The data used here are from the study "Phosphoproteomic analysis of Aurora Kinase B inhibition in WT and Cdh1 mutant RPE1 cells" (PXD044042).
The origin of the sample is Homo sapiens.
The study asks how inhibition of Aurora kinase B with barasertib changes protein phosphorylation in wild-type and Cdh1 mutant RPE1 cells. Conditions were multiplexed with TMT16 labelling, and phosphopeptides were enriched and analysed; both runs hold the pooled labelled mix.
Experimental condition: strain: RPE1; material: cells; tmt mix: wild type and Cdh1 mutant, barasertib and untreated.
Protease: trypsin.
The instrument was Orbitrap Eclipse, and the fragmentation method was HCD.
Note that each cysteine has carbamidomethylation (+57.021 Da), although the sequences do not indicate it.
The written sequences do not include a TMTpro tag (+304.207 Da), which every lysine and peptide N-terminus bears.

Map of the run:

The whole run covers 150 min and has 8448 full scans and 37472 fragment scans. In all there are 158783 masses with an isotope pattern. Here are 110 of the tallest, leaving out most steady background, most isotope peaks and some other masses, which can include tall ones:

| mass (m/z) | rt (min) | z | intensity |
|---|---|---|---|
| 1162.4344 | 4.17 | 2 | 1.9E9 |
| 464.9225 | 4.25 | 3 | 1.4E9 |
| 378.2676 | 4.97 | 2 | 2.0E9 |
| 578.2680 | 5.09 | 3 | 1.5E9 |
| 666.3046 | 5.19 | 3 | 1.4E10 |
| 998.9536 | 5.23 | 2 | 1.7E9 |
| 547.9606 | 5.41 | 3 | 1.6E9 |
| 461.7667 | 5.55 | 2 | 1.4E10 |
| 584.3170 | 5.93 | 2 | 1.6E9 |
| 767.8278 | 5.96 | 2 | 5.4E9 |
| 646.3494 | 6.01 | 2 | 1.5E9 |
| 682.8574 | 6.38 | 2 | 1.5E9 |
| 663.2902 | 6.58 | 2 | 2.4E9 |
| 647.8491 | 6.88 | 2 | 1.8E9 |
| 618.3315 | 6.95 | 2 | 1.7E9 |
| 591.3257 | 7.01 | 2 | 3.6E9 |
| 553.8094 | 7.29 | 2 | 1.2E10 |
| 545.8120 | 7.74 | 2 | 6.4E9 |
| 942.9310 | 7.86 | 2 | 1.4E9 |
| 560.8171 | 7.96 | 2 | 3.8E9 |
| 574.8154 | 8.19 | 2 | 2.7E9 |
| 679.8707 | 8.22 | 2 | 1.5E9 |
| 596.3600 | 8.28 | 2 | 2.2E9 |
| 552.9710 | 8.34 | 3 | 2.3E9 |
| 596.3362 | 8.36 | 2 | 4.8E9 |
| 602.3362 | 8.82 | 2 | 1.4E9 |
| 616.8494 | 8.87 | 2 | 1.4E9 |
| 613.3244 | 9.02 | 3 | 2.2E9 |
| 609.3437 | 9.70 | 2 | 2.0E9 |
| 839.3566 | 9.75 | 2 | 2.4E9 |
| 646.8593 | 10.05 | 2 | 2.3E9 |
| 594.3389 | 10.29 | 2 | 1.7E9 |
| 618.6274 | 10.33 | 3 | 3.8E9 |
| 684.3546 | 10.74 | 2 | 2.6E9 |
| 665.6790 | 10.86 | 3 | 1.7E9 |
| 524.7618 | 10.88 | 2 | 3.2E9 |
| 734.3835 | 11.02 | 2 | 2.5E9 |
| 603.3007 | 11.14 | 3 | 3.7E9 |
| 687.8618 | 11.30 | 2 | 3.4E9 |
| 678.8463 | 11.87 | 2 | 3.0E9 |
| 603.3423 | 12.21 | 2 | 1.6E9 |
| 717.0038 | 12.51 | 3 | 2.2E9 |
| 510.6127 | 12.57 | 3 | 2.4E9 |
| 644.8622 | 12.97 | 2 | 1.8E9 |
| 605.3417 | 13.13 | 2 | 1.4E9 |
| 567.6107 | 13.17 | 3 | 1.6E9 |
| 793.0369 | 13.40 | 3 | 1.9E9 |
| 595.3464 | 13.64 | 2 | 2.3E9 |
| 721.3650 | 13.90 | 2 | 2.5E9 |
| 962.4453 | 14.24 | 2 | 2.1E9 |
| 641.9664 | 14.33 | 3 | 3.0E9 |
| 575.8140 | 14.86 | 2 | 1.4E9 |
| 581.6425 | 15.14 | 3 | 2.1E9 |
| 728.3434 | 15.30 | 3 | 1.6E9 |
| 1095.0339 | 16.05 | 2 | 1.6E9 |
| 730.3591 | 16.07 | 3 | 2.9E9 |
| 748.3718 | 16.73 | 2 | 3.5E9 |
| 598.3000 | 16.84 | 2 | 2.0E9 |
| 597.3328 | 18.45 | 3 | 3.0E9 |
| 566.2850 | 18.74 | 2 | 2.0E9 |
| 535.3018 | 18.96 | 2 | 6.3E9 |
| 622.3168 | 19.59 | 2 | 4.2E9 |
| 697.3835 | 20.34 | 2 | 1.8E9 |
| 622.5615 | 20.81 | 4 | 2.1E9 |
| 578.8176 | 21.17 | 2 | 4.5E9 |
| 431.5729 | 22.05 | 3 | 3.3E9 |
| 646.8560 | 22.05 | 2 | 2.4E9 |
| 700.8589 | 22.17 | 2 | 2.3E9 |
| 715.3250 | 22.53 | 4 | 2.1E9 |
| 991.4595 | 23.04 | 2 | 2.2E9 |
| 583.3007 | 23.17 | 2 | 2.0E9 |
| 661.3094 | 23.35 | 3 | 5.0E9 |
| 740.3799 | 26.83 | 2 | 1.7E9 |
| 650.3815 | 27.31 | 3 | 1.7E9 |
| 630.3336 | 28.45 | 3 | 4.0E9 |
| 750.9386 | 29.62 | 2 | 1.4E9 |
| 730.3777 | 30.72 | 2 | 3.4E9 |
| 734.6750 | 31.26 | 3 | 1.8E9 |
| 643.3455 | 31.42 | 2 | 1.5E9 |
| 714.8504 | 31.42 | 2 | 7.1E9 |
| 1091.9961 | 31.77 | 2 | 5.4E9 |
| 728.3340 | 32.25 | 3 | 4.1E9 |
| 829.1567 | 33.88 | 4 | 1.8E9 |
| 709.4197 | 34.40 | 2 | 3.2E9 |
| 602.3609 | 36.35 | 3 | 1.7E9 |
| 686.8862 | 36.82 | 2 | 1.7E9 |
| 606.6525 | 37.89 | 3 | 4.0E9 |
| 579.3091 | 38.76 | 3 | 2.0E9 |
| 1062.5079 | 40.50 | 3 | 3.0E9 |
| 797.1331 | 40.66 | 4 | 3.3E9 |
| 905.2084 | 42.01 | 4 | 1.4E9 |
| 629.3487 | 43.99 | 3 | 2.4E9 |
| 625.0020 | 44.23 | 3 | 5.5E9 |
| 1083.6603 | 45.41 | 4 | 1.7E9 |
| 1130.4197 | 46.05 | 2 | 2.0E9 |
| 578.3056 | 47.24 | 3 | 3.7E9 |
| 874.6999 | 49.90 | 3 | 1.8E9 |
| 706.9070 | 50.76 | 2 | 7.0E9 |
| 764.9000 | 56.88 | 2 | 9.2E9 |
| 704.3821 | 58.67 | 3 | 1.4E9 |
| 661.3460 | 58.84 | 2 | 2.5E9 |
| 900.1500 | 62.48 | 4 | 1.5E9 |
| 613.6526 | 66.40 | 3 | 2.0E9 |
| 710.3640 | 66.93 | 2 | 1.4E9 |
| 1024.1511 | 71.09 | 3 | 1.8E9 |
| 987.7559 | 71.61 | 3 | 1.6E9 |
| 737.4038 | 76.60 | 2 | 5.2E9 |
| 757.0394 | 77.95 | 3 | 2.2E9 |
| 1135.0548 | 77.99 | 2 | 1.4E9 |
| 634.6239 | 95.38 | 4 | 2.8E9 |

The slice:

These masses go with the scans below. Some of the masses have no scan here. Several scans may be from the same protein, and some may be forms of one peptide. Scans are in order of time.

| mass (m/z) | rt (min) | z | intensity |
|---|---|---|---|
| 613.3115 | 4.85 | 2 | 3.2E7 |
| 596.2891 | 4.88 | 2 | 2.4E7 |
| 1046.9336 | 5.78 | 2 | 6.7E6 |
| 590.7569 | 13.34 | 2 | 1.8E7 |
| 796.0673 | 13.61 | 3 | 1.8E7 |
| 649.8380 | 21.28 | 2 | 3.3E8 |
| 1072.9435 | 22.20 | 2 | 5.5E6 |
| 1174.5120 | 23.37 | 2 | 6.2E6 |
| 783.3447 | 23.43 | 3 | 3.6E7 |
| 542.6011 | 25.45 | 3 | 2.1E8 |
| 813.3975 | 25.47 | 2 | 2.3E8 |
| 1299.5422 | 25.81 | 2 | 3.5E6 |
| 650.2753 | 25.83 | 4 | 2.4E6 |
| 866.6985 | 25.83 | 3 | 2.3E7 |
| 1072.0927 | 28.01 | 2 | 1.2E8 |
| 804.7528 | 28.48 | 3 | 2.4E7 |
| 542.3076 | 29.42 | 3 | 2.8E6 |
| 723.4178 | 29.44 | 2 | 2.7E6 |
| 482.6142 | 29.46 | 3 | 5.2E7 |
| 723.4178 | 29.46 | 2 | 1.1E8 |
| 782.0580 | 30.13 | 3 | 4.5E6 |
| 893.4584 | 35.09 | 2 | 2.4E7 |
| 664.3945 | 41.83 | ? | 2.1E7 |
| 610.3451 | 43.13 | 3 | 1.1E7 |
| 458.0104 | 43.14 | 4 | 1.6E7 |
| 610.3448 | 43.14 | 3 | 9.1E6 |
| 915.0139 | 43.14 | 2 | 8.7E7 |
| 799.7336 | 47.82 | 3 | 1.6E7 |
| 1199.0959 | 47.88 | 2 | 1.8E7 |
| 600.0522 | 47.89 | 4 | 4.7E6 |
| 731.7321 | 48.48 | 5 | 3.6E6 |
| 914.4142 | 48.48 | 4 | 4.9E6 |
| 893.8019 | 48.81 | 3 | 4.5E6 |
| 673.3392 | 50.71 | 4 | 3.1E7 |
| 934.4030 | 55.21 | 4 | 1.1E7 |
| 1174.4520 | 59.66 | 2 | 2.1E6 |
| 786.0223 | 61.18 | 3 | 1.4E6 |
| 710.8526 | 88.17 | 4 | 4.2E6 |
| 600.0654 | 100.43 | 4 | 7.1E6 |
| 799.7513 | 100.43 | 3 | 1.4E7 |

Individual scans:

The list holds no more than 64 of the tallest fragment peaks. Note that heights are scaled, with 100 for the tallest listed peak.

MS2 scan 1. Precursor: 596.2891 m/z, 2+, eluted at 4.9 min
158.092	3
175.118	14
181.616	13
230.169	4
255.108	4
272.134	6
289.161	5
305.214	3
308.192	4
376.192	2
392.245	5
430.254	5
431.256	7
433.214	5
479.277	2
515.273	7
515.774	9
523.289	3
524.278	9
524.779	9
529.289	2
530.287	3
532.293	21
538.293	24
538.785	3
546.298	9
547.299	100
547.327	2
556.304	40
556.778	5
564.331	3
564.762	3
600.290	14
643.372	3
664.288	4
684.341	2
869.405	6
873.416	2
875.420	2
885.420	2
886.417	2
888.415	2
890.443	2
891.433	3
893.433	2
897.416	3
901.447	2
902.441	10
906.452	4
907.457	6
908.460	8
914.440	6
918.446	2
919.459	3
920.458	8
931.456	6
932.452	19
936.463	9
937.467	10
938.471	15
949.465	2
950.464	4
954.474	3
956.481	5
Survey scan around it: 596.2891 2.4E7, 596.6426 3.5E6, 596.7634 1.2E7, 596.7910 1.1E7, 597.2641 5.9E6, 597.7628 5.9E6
Possible identities:
  SSS[Phospho]LGSNR 0.95
Protein: Zinc finger CCCH domain-containing protein 13 (ZC3H13, Q5T200)
Peak annotations: y1 = 175.118, y2 = 289.161, y3 = 376.192, y4 = 433.214, y5 = 546.298, b1 = 392.245, b2 = 479.277, y1-NH3 = 158.092, y2-NH3 = 272.134, prec-H3PO4++ = 547.299, intact tag = 305.214

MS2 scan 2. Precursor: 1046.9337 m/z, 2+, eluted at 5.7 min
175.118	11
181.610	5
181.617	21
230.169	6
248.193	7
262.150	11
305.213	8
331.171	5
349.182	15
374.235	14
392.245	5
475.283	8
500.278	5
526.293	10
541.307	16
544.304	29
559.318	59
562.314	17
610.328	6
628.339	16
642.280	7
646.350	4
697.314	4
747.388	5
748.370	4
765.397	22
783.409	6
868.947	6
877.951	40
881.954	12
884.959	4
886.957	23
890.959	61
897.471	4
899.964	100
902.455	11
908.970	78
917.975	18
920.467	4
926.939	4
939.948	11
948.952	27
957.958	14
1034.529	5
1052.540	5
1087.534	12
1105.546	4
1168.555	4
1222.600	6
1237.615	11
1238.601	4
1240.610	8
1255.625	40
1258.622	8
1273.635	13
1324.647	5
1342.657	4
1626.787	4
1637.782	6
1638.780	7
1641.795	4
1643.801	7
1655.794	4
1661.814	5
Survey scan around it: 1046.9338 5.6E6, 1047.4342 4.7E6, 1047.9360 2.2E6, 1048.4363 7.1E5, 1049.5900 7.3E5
Possible identities:
  ST[Phospho]S[Phospho]PAGQHHS[Phospho]PISSR 0.65
  S[Phospho]TS[Phospho]PAGQHHS[Phospho]PISSR 0.15
  anything else 0.20
Too few site-determining ions to place the modification firmly.
Protein: Zinc finger CCCH domain-containing protein 13 (ZC3H13, Q5T200), if the peptide is right
Peak annotations (first sequence): y1 = 175.118, y2 = 262.150, y3 = 349.182, y5 = 559.318, b1 = 392.245, y3-H2O = 331.171, y5-H2O = 541.307, y6-H3PO4 = 628.339, y7-H3PO4 = 765.397, y8-H3PO4 = 902.455, y10-H3PO4 = 1087.534, y12-H3PO4 = 1255.625, b2-H3PO4 = 475.283, b3-H3PO4 = 642.280, intact tag = 305.213

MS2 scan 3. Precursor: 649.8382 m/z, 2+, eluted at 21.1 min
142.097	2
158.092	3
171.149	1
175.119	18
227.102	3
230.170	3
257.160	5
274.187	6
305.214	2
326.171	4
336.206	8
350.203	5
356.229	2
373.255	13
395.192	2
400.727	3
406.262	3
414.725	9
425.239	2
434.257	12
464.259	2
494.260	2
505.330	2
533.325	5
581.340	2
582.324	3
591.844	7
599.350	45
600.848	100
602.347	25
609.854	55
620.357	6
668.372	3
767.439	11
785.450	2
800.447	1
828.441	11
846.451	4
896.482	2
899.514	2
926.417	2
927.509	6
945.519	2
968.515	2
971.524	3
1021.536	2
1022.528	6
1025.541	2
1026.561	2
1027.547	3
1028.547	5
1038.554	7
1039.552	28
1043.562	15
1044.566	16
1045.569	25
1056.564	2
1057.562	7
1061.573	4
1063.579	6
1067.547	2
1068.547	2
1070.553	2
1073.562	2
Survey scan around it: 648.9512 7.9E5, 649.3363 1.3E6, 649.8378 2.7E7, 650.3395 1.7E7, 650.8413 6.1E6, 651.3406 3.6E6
Possible identities:
  EVS[Phospho]PEVVR 0.99
Protein: Zinc finger CCCH domain-containing protein 13 (ZC3H13, Q5T200)
Peak annotations: y1 = 175.119, y2 = 274.187, y3 = 373.255, y5 = 599.350, b1 = 434.257, b2 = 533.325, b5 = 926.417, y1-NH3 = 158.092, y2-NH3 = 257.160, y3-NH3 = 356.229, y5-H2O = 581.340, y5-NH3 = 582.324, y6-H3PO4 = 668.372, y7-H3PO4 = 767.439, b3-H3PO4 = 602.347, b5-H3PO4 = 828.441, b6-H3PO4 = 927.509, a1 = 406.262, a2 = 505.330, prec-H3PO4++ = 600.848, internal-PE = 227.102, internal-PEV = 326.171, internal-PEVV = 425.239, intact tag = 305.214

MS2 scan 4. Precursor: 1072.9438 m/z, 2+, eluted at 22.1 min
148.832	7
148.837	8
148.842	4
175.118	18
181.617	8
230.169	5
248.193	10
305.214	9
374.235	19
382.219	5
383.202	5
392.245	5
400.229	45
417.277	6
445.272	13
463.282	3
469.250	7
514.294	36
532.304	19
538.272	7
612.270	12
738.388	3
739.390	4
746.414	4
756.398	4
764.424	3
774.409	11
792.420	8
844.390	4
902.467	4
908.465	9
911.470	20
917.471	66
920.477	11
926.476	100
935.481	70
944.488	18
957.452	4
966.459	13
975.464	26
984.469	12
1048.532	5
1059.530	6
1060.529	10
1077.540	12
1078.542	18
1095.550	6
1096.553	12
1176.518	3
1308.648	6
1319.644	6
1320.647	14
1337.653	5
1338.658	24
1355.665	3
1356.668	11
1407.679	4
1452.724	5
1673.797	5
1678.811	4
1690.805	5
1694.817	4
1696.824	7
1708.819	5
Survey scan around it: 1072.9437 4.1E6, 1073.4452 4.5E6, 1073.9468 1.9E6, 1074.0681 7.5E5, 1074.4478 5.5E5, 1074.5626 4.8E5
Possible identities:
  SAS[Phospho]PY[Phospho]PSHSLSS[Phospho]PQR 0.30
  S[Phospho]AS[Phospho]PYPSHSLSS[Phospho]PQR 0.25
  SAS[Phospho]PY[Phospho]PS[Phospho]HSLSSPQR 0.15
  SAS[Phospho]PYPS[Phospho]HSLSS[Phospho]PQR 0.10
  anything else 0.20
Too few site-determining ions to place the modification firmly.
Protein: Zinc finger CCCH domain-containing protein 13 (ZC3H13, Q5T200), if the peptide is right
Peak annotations (first sequence): y1 = 175.118, y3 = 400.229, b1 = 392.245, b2 = 463.282, y3-H2O = 382.219, y3-NH3 = 383.202, y4-H3PO4 = 469.250, y7-H3PO4 = 756.398, y10-H3PO4 = 1077.540, b2-H2O = 445.272, b3-H3PO4 = 532.304, b3-H2O = 612.270, intact tag = 305.214

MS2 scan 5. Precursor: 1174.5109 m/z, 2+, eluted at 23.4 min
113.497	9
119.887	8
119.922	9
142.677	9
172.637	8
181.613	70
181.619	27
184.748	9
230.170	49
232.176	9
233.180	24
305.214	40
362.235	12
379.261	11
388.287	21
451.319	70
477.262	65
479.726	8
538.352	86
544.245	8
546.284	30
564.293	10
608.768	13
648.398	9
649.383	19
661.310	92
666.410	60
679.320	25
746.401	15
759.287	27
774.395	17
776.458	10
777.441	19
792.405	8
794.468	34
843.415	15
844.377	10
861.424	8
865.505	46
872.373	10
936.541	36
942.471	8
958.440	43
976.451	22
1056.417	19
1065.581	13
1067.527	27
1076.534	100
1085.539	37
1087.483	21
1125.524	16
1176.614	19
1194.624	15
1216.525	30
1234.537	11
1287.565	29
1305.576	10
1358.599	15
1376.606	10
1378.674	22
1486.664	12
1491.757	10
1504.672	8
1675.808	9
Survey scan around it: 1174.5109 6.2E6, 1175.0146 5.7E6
Possible identities:
  GDS[Phospho]DIS[Phospho]DEEAAQQSK 0.99
Protein: Zinc finger CCCH domain-containing protein 13 (ZC3H13, Q5T200)
Peak annotations: y1 = 451.319, y2 = 538.352, y3 = 666.410, y4 = 794.468, y5 = 865.505, y6 = 936.541, y7 = 1065.581, y8 = 1194.624, b1 = 362.235, b2 = 477.262, b4 = 759.287, b5 = 872.373, y3-H2O = 648.398, y3-NH3 = 649.383, y4-H2O = 776.458, y4-NH3 = 777.441, y8-H2O = 1176.614, y10-H3PO4 = 1378.674, y11-H3PO4 = 1491.757, y12-NH3++ = 844.377, b3-H3PO4 = 546.284, b4-H3PO4 = 661.310, b5-H3PO4 = 774.395, b7-H3PO4 = 1056.417, prec-H3PO4++ = 1125.524, intact tag = 305.214

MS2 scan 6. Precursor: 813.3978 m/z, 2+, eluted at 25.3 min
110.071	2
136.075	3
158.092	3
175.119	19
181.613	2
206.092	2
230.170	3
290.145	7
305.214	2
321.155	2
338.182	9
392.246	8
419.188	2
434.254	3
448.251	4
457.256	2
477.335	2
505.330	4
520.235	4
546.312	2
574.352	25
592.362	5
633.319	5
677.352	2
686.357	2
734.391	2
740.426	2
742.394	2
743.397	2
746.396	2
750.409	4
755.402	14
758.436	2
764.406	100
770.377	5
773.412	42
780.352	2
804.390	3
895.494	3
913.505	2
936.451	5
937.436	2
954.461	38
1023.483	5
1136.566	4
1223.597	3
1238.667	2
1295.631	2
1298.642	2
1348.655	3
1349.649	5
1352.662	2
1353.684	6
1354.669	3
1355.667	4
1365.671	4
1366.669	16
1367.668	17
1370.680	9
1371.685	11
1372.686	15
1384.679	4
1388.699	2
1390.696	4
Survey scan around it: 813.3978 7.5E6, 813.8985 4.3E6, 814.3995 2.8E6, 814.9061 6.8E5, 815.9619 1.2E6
Possible identities:
  SLS[Phospho]PSHLTEDR 0.98
Protein: Zinc finger CCCH domain-containing protein 13 (ZC3H13, Q5T200)
Peak annotations: y1 = 175.119, y2 = 290.145, y3 = 419.188, y4 = 520.235, y5 = 633.319, y6 = 770.377, y8 = 954.461, b1 = 392.246, b2 = 505.330, y1-NH3 = 158.092, y8-H2O = 936.451, y8-NH3 = 937.436, y9-H3PO4 = 1023.483, y10-H3PO4 = 1136.566, b3-H3PO4 = 574.352, b5-H3PO4 = 758.436, b6-H3PO4 = 895.494, b6-H3PO4++ = 448.251, b9-H3PO4 = 1238.667, b10-H3PO4 = 1353.684, b10-H3PO4++ = 677.352, a2 = 477.335, prec-H3PO4++ = 764.406, prec-H2O++ = 804.390, internal-SHL = 338.182, Imm-H = 110.071, intact tag = 305.214

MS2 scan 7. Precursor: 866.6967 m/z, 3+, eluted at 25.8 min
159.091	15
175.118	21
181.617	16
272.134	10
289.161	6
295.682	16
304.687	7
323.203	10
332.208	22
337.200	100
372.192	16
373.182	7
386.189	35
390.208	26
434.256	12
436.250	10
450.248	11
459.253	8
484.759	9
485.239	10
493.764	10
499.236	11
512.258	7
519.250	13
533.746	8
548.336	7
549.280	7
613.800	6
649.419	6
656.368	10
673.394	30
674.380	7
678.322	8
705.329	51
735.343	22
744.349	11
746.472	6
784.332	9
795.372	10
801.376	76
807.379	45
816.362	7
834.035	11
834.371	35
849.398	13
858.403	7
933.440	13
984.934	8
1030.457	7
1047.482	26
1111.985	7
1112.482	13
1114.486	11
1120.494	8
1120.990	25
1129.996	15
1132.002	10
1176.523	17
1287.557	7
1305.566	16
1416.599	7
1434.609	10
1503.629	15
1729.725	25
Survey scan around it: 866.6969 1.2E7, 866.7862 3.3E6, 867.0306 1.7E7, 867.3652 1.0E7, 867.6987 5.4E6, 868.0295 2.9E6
Possible identities:
  ERT[Phospho]PES[Phospho]EEENVEWETNR 0.99
Protein: Zinc finger CCCH domain-containing protein 13 (ZC3H13, Q5T200)
Peak annotations: y1 = 175.118, y2 = 289.161, y3 = 390.208, y4 = 519.250, y5 = 705.329, y6 = 834.371, y7 = 933.440, y8 = 1047.482, y9 = 1176.523, y10 = 1305.566, y11 = 1434.609, b1 = 434.256, b2++ = 295.682, b3++ = 386.189, b5++ = 499.236, y2-NH3 = 272.134, y3-NH3 = 373.182, y6-H2O = 816.362, y8-NH3 = 1030.457, y10-H2O = 1287.557, y11-H2O = 1416.599, y12-H3PO4 = 1503.629, y14-H3PO4 = 1729.725, b3-H3PO4 = 673.394, b3-H3PO4++ = 337.200, b5-H3PO4++ = 450.248, b6-H3PO4++ = 533.746, b10-H3PO4++ = 784.332, prec-H3PO4+++ = 834.035, Imm-W = 159.091

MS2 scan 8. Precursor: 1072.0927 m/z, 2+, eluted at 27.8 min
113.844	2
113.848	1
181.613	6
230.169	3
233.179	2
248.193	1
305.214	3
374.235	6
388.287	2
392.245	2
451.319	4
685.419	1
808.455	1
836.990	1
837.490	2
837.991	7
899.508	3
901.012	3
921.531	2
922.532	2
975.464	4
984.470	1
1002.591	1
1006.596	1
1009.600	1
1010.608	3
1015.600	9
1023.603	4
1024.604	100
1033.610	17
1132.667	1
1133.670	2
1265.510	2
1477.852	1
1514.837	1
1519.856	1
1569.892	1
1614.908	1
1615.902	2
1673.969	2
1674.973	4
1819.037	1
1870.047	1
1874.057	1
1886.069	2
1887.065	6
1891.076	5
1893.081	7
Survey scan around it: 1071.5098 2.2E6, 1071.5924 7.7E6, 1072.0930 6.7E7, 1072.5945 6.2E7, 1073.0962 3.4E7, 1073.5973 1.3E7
Possible identities:
  S[Phospho]PVSTRPLPSASQK 0.30
  SPVS[Phospho]TRPLPSASQK 0.15
  SPVST[Phospho]RPLPSASQK 0.10
  anything else 0.45
Too few site-determining ions to place the modification firmly.
Protein: Protein LSM14 homolog A (LSM14A, Q8ND56), if the peptide is right
Peak annotations (first sequence): y1 = 451.319, y6 = 921.531, intact tag = 305.214

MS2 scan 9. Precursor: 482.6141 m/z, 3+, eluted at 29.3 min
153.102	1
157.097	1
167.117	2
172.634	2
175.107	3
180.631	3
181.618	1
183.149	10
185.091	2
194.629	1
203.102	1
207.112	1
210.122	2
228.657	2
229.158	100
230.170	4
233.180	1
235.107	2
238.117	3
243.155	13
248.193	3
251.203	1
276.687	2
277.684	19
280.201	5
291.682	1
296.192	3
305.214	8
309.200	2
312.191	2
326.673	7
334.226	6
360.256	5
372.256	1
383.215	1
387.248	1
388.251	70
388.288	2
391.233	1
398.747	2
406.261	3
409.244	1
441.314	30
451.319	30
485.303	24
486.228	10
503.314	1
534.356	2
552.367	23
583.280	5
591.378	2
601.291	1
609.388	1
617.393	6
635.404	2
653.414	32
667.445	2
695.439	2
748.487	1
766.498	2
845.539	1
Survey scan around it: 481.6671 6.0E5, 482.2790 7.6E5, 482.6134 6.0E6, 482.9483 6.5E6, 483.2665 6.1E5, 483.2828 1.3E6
Possible identities:
  T[Phospho]PPITTK 0.99
Protein: Zinc finger CCCH domain-containing protein 13 (ZC3H13, Q5T200)
Peak annotations: y1 = 451.319, y2 = 552.367, y2++ = 276.687, y3 = 653.414, y4 = 766.498, b1 = 486.228, b2 = 583.280, y2-H2O = 534.356, y3-H2O = 635.404, y4-H2O = 748.487, y5-H2O = 845.539, b2-H3PO4 = 485.303, b4-H3PO4 = 695.439, internal-PIT = 312.191, internal-PPIT = 409.244, intact tag = 305.214

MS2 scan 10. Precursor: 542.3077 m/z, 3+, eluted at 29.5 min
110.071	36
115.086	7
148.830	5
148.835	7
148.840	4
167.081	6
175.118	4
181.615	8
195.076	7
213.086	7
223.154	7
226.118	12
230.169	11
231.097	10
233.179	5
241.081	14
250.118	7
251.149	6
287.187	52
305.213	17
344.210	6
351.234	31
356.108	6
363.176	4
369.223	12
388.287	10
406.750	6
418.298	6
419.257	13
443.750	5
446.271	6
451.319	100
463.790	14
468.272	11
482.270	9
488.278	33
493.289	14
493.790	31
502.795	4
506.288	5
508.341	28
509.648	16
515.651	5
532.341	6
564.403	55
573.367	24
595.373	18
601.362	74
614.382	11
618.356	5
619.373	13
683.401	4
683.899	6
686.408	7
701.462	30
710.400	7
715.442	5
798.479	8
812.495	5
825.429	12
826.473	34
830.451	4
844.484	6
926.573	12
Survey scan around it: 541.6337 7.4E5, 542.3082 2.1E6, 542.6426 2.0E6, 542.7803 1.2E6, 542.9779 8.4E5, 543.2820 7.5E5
Possible identities:
  NS[Phospho]LPQHLK 0.99
Protein: Interleukin-10 receptor subunit beta (IL10RB, Q08334)
Peak annotations: y1 = 451.319, y2 = 564.403, y3 = 701.462, y3++ = 351.234, y5 = 926.573, y5++ = 463.790, b1 = 419.257, y4-NH3 = 812.495, y4-NH3++ = 406.750, b2-H3PO4 = 488.278, b3-H3PO4 = 601.362, b5-H3PO4 = 826.473, b6-H3PO4++ = 482.270, prec-H3PO4+++ = 509.648, internal-HL-CO = 223.154, internal-PQ = 226.118, internal-HL = 251.149, internal-PQH = 363.176, Imm-H = 110.071, intact tag = 305.213

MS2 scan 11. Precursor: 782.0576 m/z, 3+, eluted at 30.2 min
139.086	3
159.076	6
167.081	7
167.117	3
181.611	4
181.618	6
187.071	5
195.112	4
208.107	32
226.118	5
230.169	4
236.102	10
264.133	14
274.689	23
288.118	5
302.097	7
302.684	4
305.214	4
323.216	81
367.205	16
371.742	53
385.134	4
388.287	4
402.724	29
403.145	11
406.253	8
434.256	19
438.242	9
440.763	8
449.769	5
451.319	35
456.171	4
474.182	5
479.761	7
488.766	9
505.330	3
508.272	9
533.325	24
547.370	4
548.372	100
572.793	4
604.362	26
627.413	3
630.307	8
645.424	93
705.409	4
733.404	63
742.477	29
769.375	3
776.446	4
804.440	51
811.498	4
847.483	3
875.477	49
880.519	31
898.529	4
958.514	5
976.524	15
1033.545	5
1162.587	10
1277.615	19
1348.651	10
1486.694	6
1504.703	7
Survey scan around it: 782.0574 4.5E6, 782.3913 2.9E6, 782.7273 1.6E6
Possible identities:
  EVAEAATGEDASS[Phospho]PPPK 0.98
Protein: Synaptic vesicle membrane protein VAT-1 homolog (VAT1, Q99536)
Peak annotations: y1 = 451.319, y2 = 548.372, y2++ = 274.689, y3 = 645.424, y3++ = 323.216, y4 = 742.477, y4++ = 371.742, b1 = 434.256, b2 = 533.325, b3 = 604.362, b4 = 733.404, b5 = 804.440, b6 = 875.477, b7 = 976.524, b8 = 1033.545, b9 = 1162.587, b10 = 1277.615, b11 = 1348.651, y3-H2O = 627.413, y5-H3PO4 = 811.498, y5-H3PO4++ = 406.253, y6-H3PO4 = 898.529, y6-H3PO4++ = 449.769, b7-H2O = 958.514, b13-H3PO4 = 1504.703, a2 = 505.330, a4 = 705.409, a5 = 776.446, a6 = 847.483, internal-TG = 159.076, internal-PP-CO = 167.117, internal-GE = 187.071, internal-PP = 195.112, internal-TGE = 288.118, internal-GED = 302.097, internal-TGED = 403.145, intact tag = 305.214

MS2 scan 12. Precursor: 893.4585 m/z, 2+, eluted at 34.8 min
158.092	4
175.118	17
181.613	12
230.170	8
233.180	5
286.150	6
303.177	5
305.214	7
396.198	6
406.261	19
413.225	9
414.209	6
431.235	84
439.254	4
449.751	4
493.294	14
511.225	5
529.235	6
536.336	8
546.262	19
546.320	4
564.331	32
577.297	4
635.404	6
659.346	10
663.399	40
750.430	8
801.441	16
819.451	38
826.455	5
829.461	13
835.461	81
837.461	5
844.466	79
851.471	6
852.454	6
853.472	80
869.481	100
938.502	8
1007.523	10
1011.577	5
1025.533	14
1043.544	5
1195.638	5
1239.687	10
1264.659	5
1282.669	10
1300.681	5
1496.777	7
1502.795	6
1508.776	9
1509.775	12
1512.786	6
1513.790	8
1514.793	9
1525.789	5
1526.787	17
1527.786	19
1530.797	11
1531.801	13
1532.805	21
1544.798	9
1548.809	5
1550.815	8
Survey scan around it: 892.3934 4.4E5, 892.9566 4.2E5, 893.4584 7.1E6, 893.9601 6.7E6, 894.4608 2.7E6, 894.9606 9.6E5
Possible identities:
  TSAVSS[Phospho]PLLDQQR 0.99
Protein: Zinc finger CCCH domain-containing protein 13 (ZC3H13, Q5T200)
Peak annotations: y1 = 175.118, y2 = 303.177, y3 = 431.235, y4 = 546.262, y5 = 659.346, y7 = 869.481, b1 = 406.261, b2 = 493.294, b3 = 564.331, b4 = 663.399, b5 = 750.430, y1-NH3 = 158.092, y2-NH3 = 286.150, y3-H2O = 413.225, y3-NH3 = 414.209, y4-NH3 = 529.235, y7-H2O = 851.471, y7-NH3 = 852.454, y8-H3PO4 = 938.502, y9-H3PO4 = 1025.533, y11-H3PO4 = 1195.638, y12-H3PO4 = 1282.669, b3-H2O = 546.320, b6-H3PO4 = 819.451, a3 = 536.336, a4 = 635.404, prec-H3PO4++ = 844.466, internal-PLLD = 439.254, intact tag = 305.214

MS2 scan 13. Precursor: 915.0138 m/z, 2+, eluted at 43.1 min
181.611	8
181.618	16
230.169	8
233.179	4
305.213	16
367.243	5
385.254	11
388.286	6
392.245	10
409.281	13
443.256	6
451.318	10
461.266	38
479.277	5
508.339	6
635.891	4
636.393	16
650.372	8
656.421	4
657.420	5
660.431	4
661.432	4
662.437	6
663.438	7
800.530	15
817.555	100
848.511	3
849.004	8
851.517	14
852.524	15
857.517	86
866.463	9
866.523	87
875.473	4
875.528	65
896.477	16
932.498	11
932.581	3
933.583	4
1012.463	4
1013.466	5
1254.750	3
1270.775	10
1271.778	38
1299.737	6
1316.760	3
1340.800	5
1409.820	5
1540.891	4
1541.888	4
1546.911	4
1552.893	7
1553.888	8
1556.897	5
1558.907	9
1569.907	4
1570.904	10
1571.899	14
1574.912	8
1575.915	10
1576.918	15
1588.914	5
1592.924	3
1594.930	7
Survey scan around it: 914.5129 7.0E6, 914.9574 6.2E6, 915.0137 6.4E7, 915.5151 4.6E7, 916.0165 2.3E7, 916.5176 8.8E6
Possible identities:
  SS[Phospho]PQLDPLRK 0.99
Protein: Protein LSM14 homolog A (LSM14A, Q8ND56)
Peak annotations: y1 = 451.318, y4 = 817.555, y5 = 932.581, y8 = 1270.775, y8++ = 635.891, b1 = 392.245, b6 = 1012.463, y4-NH3 = 800.530, b2-H3PO4 = 461.266, internal-PLR = 367.243, intact tag = 305.213, b6 M+1 = 1013.466

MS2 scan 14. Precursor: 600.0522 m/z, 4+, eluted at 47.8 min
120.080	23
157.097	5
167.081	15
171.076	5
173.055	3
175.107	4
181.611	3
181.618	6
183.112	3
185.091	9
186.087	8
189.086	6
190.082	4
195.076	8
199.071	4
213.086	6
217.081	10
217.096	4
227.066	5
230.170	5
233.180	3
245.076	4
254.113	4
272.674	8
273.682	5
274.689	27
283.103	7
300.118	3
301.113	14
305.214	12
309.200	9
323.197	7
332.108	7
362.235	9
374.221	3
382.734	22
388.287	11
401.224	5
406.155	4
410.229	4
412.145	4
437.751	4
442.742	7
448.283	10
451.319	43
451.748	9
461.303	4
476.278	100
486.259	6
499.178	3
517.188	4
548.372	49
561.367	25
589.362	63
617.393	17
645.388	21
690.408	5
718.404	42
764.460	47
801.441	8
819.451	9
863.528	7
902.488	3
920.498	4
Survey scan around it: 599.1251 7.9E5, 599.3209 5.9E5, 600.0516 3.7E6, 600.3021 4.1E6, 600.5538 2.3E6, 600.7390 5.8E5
Possible identities:
  GNIETTSEDGQVFS[Phospho]PK 0.99
Protein: Zinc finger CCCH domain-containing protein 13 (ZC3H13, Q5T200)
Peak annotations: y1 = 451.319, y2 = 548.372, y2++ = 274.689, b1 = 362.235, b2 = 476.278, b3 = 589.362, b4 = 718.404, b5 = 819.451, b6 = 920.498, y3-H3PO4 = 617.393, y3-H3PO4++ = 309.200, y4-H3PO4 = 764.460, y4-H3PO4++ = 382.734, y5-H3PO4 = 863.528, b5-H2O = 801.441, b6-H2O = 902.488, a2 = 448.283, a3 = 561.367, a4 = 690.408, internal-TS-H2O = 171.076, internal-DG = 173.055, internal-GQ = 186.087, internal-TS = 189.086, internal-SE-H2O = 199.071, internal-SE = 217.081, internal-ED-H2O = 227.066, internal-ED = 245.076, internal-DGQ = 301.113, internal-SED = 332.108, Imm-F = 120.080, intact tag = 305.214

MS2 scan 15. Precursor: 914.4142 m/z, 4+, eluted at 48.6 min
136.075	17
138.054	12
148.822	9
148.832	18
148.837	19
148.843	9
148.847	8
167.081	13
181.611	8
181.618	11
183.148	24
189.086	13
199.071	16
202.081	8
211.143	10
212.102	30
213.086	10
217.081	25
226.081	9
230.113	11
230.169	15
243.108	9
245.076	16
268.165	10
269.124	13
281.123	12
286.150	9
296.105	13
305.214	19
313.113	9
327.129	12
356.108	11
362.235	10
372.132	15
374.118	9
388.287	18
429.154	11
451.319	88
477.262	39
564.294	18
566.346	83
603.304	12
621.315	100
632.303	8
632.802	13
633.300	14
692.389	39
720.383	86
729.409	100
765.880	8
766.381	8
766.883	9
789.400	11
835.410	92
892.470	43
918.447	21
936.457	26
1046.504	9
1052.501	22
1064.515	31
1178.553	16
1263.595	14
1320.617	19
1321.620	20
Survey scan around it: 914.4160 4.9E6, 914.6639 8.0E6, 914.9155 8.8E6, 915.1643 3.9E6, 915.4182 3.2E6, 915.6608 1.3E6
Possible identities:
  GDSGVDTQNSEGNADEEDPLGPNCYYDK 0.99
Protein: Protein LSM14 homolog A (LSM14A, Q8ND56)
Peak annotations: y1 = 451.319, y2 = 566.346, y3 = 729.409, y4 = 892.470, y5 = 1052.501, y7 = 1263.595, y7++ = 632.303, y8 = 1320.617, y10++ = 765.880, b1 = 362.235, b2 = 477.262, b3 = 564.294, b4 = 621.315, b5 = 720.383, b6 = 835.410, b7 = 936.457, b8 = 1064.515, b9 = 1178.553, b4-H2O = 603.304, b7-H2O = 918.447, b8-H2O = 1046.504, a5 = 692.389, internal-PL-CO = 183.148, internal-DT-CO = 189.086, internal-DT-H2O = 199.071, internal-NS = 202.081, internal-PL = 211.143, internal-PN = 212.102, internal-DP = 213.086, internal-DT = 217.081, internal-TQ = 230.113, internal-QN = 243.108, internal-DE = 245.076, internal-PLG = 268.165, internal-GPN = 269.124, internal-DEE-H2O = 356.108, internal-PNC = 372.132, internal-DEE = 374.118, internal-GPNC = 429.154, Imm-Y = 136.075, intact tag = 305.214, y7++ M+1 = 632.802, y7++ M+2 = 633.300, y10++ M+1 = 766.381, y10++ M+2 = 766.883, y8 M+1 = 1321.620

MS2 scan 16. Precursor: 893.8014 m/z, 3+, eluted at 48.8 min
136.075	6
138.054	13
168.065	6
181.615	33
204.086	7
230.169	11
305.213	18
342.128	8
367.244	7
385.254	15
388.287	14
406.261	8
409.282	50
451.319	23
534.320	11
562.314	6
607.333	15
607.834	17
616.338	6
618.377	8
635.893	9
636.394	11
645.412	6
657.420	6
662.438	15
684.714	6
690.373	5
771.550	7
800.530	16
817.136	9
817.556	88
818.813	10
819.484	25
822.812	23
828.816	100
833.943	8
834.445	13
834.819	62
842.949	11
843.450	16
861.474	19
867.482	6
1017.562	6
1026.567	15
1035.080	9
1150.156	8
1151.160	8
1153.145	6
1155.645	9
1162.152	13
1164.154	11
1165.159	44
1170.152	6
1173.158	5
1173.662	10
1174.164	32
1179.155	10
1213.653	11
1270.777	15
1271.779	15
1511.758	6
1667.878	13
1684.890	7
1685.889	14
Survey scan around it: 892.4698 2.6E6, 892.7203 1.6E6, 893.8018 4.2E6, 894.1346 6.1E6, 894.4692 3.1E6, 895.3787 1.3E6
Compared with scan 13, the neutral mass is about 850.37 Da heavier. Recurring here: that scan's y1, y4, y8 and y8++.
Possible identities:
  TQLS[Phospho]QGRSS[Phospho]PQLDPLRK 0.55
  TQLSQGRS[Phospho]S[Phospho]PQLDPLRK 0.25
  TQLS[Phospho]QGRS[Phospho]SPQLDPLRK 0.10
Too few site-determining ions to place the modification firmly.
Protein: Protein LSM14 homolog A (LSM14A, Q8ND56)
Peak annotations (first sequence): y1 = 451.319, y4 = 817.556, y4++ = 409.282, y8 = 1270.777, y8++ = 635.893, b1 = 406.261, b2 = 534.320, y4-NH3 = 800.530, internal-PLR = 367.244, intact tag = 305.213, y8++ M+1 = 636.394, y8 M+1 = 1271.779

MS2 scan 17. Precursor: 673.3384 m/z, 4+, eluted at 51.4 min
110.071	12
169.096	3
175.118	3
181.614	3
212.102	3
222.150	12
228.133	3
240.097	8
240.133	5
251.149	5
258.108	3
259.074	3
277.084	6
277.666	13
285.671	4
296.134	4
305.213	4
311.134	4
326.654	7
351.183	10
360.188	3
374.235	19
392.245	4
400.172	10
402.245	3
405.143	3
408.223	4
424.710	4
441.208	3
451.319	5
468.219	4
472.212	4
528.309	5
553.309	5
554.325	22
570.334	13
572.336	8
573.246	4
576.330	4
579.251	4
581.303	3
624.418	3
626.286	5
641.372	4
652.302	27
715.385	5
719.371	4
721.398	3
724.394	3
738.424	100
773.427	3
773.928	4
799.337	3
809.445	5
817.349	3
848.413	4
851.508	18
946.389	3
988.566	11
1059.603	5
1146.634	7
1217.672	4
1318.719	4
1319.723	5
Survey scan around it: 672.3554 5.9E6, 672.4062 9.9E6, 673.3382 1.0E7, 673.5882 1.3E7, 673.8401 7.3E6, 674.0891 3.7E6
Possible identities:
  S[Phospho]PTM[Oxidation]EQAVQTASAHLPAPAAVGR 0.98
Protein: Protein LSM14 homolog A (LSM14A, Q8ND56)
Peak annotations: y1 = 175.118, y4 = 402.245, y6 = 570.334, y6++ = 285.671, y7 = 641.372, y8 = 738.424, y9 = 851.508, y10 = 988.566, y11 = 1059.603, y12 = 1146.634, y13 = 1217.672, y14 = 1318.719, y16++ = 773.427, b1 = 472.212, b4 = 817.349, b5 = 946.389, y6-NH3 = 553.309, y8-NH3 = 721.398, y15-NH3++ = 715.385, b3-H3PO4 = 572.336, b3-H2O = 652.302, b4-H3PO4 = 719.371, b4-H2O = 799.337, b5-H3PO4 = 848.413, internal-PA = 169.096, internal-VQ = 228.133, internal-EQ-H2O = 240.097, internal-APA = 240.133, internal-HL = 251.149, internal-EQ = 258.108, internal-M[Oxidation]E-H2O = 259.074, internal-M[Oxidation]E = 277.084, internal-SAH = 296.134, internal-M[Oxidation]EQ = 405.143, internal-PAPAA = 408.223, Imm-H = 110.071, intact tag = 305.213, y16++ M+1 = 773.928, y14 M+1 = 1319.723

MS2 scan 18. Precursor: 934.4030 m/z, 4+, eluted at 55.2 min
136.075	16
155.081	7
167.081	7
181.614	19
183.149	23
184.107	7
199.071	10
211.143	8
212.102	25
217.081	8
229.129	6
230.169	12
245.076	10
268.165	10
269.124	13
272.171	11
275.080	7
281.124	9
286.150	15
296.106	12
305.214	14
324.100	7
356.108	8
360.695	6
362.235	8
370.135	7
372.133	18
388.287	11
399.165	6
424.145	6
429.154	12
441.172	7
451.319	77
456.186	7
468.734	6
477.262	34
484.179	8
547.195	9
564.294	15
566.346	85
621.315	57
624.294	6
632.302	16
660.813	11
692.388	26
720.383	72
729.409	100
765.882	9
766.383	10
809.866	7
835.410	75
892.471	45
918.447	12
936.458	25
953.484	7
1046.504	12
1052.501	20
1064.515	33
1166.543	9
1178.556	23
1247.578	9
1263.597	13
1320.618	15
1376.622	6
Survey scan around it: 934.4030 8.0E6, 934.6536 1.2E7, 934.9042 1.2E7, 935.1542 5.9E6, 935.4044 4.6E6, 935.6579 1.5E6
Against scan 15, the neutral mass is about 79.96 Da heavier. Shared peaks include that scan's y2, y3, y4, y5, y7, y7++, y8 and y10++.
Possible identities:
  GDSGVDTQNS[Phospho]EGNADEEDPLGPNCYYDK 0.99
Protein: Protein LSM14 homolog A (LSM14A, Q8ND56)
Peak annotations: y1 = 451.319, y2 = 566.346, y3 = 729.409, y4 = 892.471, y5 = 1052.501, y6 = 1166.543, y7 = 1263.597, y7++ = 632.302, y8 = 1320.618, y8++ = 660.813, y10++ = 765.882, b1 = 362.235, b2 = 477.262, b3 = 564.294, b4 = 621.315, b5 = 720.383, b6 = 835.410, b7 = 936.458, b8 = 1064.515, b9 = 1178.556, b7-H2O = 918.447, b8-H2O = 1046.504, b10-H3PO4 = 1247.578, b11-H3PO4 = 1376.622, a5 = 692.388, internal-GP = 155.081, internal-PL-CO = 183.149, internal-PN-CO = 184.107, internal-DT-H2O = 199.071, internal-PL = 211.143, internal-PN = 212.102, internal-DT = 217.081, internal-DE = 245.076, internal-PLG = 268.165, internal-GPN = 269.124, internal-NC = 275.080, internal-CY-CO = 296.106, internal-CY = 324.100, internal-PNC = 372.133, internal-GPNC = 429.154, Imm-Y = 136.075, intact tag = 305.214, y10++ M+1 = 766.383

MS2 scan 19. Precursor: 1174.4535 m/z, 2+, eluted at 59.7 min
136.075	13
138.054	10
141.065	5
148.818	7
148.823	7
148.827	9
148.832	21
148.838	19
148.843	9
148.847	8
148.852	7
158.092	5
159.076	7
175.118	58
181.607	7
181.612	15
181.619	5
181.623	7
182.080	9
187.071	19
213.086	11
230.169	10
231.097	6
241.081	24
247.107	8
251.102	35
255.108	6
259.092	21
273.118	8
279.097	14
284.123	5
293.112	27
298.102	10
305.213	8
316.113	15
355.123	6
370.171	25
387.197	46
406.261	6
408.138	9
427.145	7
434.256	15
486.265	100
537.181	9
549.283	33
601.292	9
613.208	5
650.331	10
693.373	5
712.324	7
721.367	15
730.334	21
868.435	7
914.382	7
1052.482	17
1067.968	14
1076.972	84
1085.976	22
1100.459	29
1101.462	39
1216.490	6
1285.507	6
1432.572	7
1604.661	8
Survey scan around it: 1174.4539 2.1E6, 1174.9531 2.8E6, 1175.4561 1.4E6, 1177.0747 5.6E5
Possible identities:
  EDTAFS[Phospho]DWS[Phospho]DEDVPDR 0.99
Protein: Zinc finger CCCH domain-containing protein 13 (ZC3H13, Q5T200)
Peak annotations: y1 = 175.118, y3 = 387.197, y4 = 486.265, y5 = 601.292, y6 = 730.334, b1 = 434.256, b2 = 549.283, b3 = 650.331, b4 = 721.367, b5 = 868.435, y1-NH3 = 158.092, y2-NH3 = 273.118, y3-NH3 = 370.171, y6-H2O = 712.324, y8-H3PO4 = 914.382, y9-H3PO4 = 1100.459, b7-H3PO4 = 1052.482, a1 = 406.261, a4 = 693.373, internal-PD = 213.086, intact tag = 305.213, y9-H3PO4 M+1 = 1101.462

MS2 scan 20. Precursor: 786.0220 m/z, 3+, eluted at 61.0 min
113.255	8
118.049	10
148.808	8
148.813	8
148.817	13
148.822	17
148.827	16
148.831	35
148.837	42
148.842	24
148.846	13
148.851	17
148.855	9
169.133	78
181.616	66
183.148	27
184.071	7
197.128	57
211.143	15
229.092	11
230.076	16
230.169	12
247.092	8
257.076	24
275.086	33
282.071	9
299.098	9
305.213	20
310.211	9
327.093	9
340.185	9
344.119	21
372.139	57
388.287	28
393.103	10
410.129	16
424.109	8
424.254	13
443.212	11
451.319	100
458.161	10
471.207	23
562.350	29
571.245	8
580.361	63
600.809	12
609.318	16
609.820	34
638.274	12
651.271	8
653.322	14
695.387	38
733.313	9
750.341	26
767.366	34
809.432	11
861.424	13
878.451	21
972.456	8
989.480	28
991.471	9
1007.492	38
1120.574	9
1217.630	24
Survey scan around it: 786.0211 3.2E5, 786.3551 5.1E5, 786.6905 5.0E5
Possible identities: unknown

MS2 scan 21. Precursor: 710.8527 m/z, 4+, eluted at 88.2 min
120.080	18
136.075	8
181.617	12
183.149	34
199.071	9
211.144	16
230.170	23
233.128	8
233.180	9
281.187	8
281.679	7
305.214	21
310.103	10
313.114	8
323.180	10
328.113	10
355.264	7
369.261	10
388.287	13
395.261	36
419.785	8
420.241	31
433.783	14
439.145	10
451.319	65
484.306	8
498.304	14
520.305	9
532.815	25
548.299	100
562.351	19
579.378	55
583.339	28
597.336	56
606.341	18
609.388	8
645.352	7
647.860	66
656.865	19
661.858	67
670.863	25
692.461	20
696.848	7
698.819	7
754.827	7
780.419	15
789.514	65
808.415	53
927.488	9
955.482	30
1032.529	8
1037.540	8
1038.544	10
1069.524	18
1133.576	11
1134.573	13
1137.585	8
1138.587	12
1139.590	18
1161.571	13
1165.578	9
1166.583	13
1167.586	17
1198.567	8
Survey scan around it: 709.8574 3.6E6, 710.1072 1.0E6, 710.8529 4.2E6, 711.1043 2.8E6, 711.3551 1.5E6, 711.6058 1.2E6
Possible identities:
  KWS[Phospho]S[Phospho]T[Phospho]DLGAAADPLQK 0.75
  anything else 0.25
Protein: Transient receptor potential cation channel subfamily V member 1 (TRPV1, Q8NER1), if the peptide is right
Peak annotations: y1 = 451.319, y2 = 579.378, y3 = 692.461, y4 = 789.514, y4++ = 395.261, b1++ = 369.261, y2-NH3 = 562.351, y2-NH3++ = 281.679, intact tag = 305.214

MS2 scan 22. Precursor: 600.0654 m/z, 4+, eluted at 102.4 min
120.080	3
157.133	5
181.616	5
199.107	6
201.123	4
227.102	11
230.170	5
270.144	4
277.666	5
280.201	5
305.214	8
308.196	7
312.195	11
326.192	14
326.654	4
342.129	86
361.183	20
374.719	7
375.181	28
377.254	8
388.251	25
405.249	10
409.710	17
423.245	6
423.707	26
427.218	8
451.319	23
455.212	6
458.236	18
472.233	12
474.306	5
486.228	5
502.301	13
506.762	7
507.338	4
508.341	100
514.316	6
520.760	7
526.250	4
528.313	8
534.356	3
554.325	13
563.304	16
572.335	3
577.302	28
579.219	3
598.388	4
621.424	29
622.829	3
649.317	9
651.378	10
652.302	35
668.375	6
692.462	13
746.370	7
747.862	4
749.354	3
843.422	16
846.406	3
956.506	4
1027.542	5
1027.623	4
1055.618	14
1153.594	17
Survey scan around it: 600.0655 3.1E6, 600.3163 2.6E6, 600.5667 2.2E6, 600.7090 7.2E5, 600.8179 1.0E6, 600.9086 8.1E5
Possible identities:
  T[Phospho]PS[Phospho]PPPPIPEDIALGK 0.99
Protein: Zinc finger CCCH domain-containing protein 13 (ZC3H13, Q5T200)
Peak annotations: y1 = 451.319, y2 = 508.341, y3 = 621.424, y4 = 692.462, y15++ = 956.506, b1 = 486.228, b3-H3PO4 = 652.302, b4-H3PO4 = 749.354, b5-H3PO4 = 846.406, b8-H3PO4 = 1153.594, a1 = 458.236, internal-PPI = 308.196, internal-PED = 342.129, internal-PPPI = 405.249, internal-IPED = 455.212, internal-PPPPI = 502.301, internal-PEDIA = 526.250, internal-PPIPED = 649.317, intact tag = 305.214

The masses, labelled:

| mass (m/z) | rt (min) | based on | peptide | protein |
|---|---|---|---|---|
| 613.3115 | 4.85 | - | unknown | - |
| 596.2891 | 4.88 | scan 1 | SSS[Phospho]LGSNR | ZC3H13 |
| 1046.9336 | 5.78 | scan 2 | ST[Phospho]S[Phospho]PAGQHHS[Phospho]PISSR (uncertain) | ZC3H13, if the peptide is right |
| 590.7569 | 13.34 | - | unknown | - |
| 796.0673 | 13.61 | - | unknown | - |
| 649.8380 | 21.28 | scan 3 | EVS[Phospho]PEVVR | ZC3H13 |
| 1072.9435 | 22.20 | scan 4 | SAS[Phospho]PY[Phospho]PSHSLSS[Phospho]PQR (only a guess) | ZC3H13, if the peptide is right |
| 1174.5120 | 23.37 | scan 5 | GDS[Phospho]DIS[Phospho]DEEAAQQSK | ZC3H13 |
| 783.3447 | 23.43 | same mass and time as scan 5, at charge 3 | GDS[Phospho]DIS[Phospho]DEEAAQQSK | ZC3H13 |
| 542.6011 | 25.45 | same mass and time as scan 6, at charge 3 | SLS[Phospho]PSHLTEDR | ZC3H13 |
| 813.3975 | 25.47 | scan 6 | SLS[Phospho]PSHLTEDR | ZC3H13 |
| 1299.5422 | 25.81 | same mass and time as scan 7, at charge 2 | ERT[Phospho]PES[Phospho]EEENVEWETNR | ZC3H13 |
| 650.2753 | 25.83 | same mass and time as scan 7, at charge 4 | ERT[Phospho]PES[Phospho]EEENVEWETNR | ZC3H13 |
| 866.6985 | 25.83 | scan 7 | ERT[Phospho]PES[Phospho]EEENVEWETNR | ZC3H13 |
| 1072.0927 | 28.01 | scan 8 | S[Phospho]PVSTRPLPSASQK (only a guess) | LSM14A, if the peptide is right |
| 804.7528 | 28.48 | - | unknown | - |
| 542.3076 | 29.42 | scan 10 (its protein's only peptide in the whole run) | NS[Phospho]LPQHLK | IL10RB (rests on one peptide) |
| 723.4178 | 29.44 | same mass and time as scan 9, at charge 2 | T[Phospho]PPITTK | ZC3H13 |
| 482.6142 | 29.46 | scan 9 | T[Phospho]PPITTK | ZC3H13 |
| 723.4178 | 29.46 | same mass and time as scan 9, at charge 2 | T[Phospho]PPITTK | ZC3H13 |
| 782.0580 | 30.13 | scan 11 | EVAEAATGEDASS[Phospho]PPPK | VAT1 |
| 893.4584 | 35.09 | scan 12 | TSAVSS[Phospho]PLLDQQR | ZC3H13 |
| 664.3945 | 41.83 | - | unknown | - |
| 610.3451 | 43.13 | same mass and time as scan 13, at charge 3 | SS[Phospho]PQLDPLRK | LSM14A |
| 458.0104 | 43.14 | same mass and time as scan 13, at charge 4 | SS[Phospho]PQLDPLRK | LSM14A |
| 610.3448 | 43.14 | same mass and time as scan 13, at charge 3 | SS[Phospho]PQLDPLRK | LSM14A |
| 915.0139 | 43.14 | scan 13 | SS[Phospho]PQLDPLRK | LSM14A |
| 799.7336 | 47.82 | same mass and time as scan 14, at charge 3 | GNIETTSEDGQVFS[Phospho]PK | ZC3H13 |
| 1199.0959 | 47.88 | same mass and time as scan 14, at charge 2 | GNIETTSEDGQVFS[Phospho]PK | ZC3H13 |
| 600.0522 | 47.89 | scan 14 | GNIETTSEDGQVFS[Phospho]PK | ZC3H13 |
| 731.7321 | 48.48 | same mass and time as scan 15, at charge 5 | GDSGVDTQNSEGNADEEDPLGPNCYYDK | LSM14A |
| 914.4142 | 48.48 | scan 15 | GDSGVDTQNSEGNADEEDPLGPNCYYDK | LSM14A |
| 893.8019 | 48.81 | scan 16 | TQLS[Phospho]QGRSS[Phospho]PQLDPLRK (site uncertain) | LSM14A |
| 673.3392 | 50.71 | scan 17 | S[Phospho]PTM[Oxidation]EQAVQTASAHLPAPAAVGR | LSM14A |
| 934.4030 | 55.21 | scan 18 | GDSGVDTQNS[Phospho]EGNADEEDPLGPNCYYDK | LSM14A |
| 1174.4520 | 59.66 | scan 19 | EDTAFS[Phospho]DWS[Phospho]DEDVPDR | ZC3H13 |
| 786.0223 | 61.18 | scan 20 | unknown | - |
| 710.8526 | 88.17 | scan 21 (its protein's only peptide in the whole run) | KWS[Phospho]S[Phospho]T[Phospho]DLGAAADPLQK (uncertain) | TRPV1, if the peptide is right (rests on one peptide) |
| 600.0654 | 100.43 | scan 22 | T[Phospho]PS[Phospho]PPPPIPEDIALGK | ZC3H13 |
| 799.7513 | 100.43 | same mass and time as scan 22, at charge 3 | T[Phospho]PS[Phospho]PPPPIPEDIALGK | ZC3H13 |

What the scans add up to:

- Scans 1, 3, 5, 6, 7, 9, 12, 14, 19 and 22: 10 peptides of Zinc finger CCCH domain-containing protein 13 (ZC3H13, Q5T200). These scans cover residues 132-148, 196-203, 237-249, 263-278, 875-885, 980-995, 1012-1026, 1033-1039, 1060-1075 and 1189-1196 of its 1668 residues. Scans 2 and 4 may belong here too.
- Scans 13, 15, 16, 17 and 18: 4 peptides of Protein LSM14 homolog A (LSM14A, Q8ND56). These scans cover residues 175-214 and 338-365 of its 463 residues. Scan 8 may belong here too.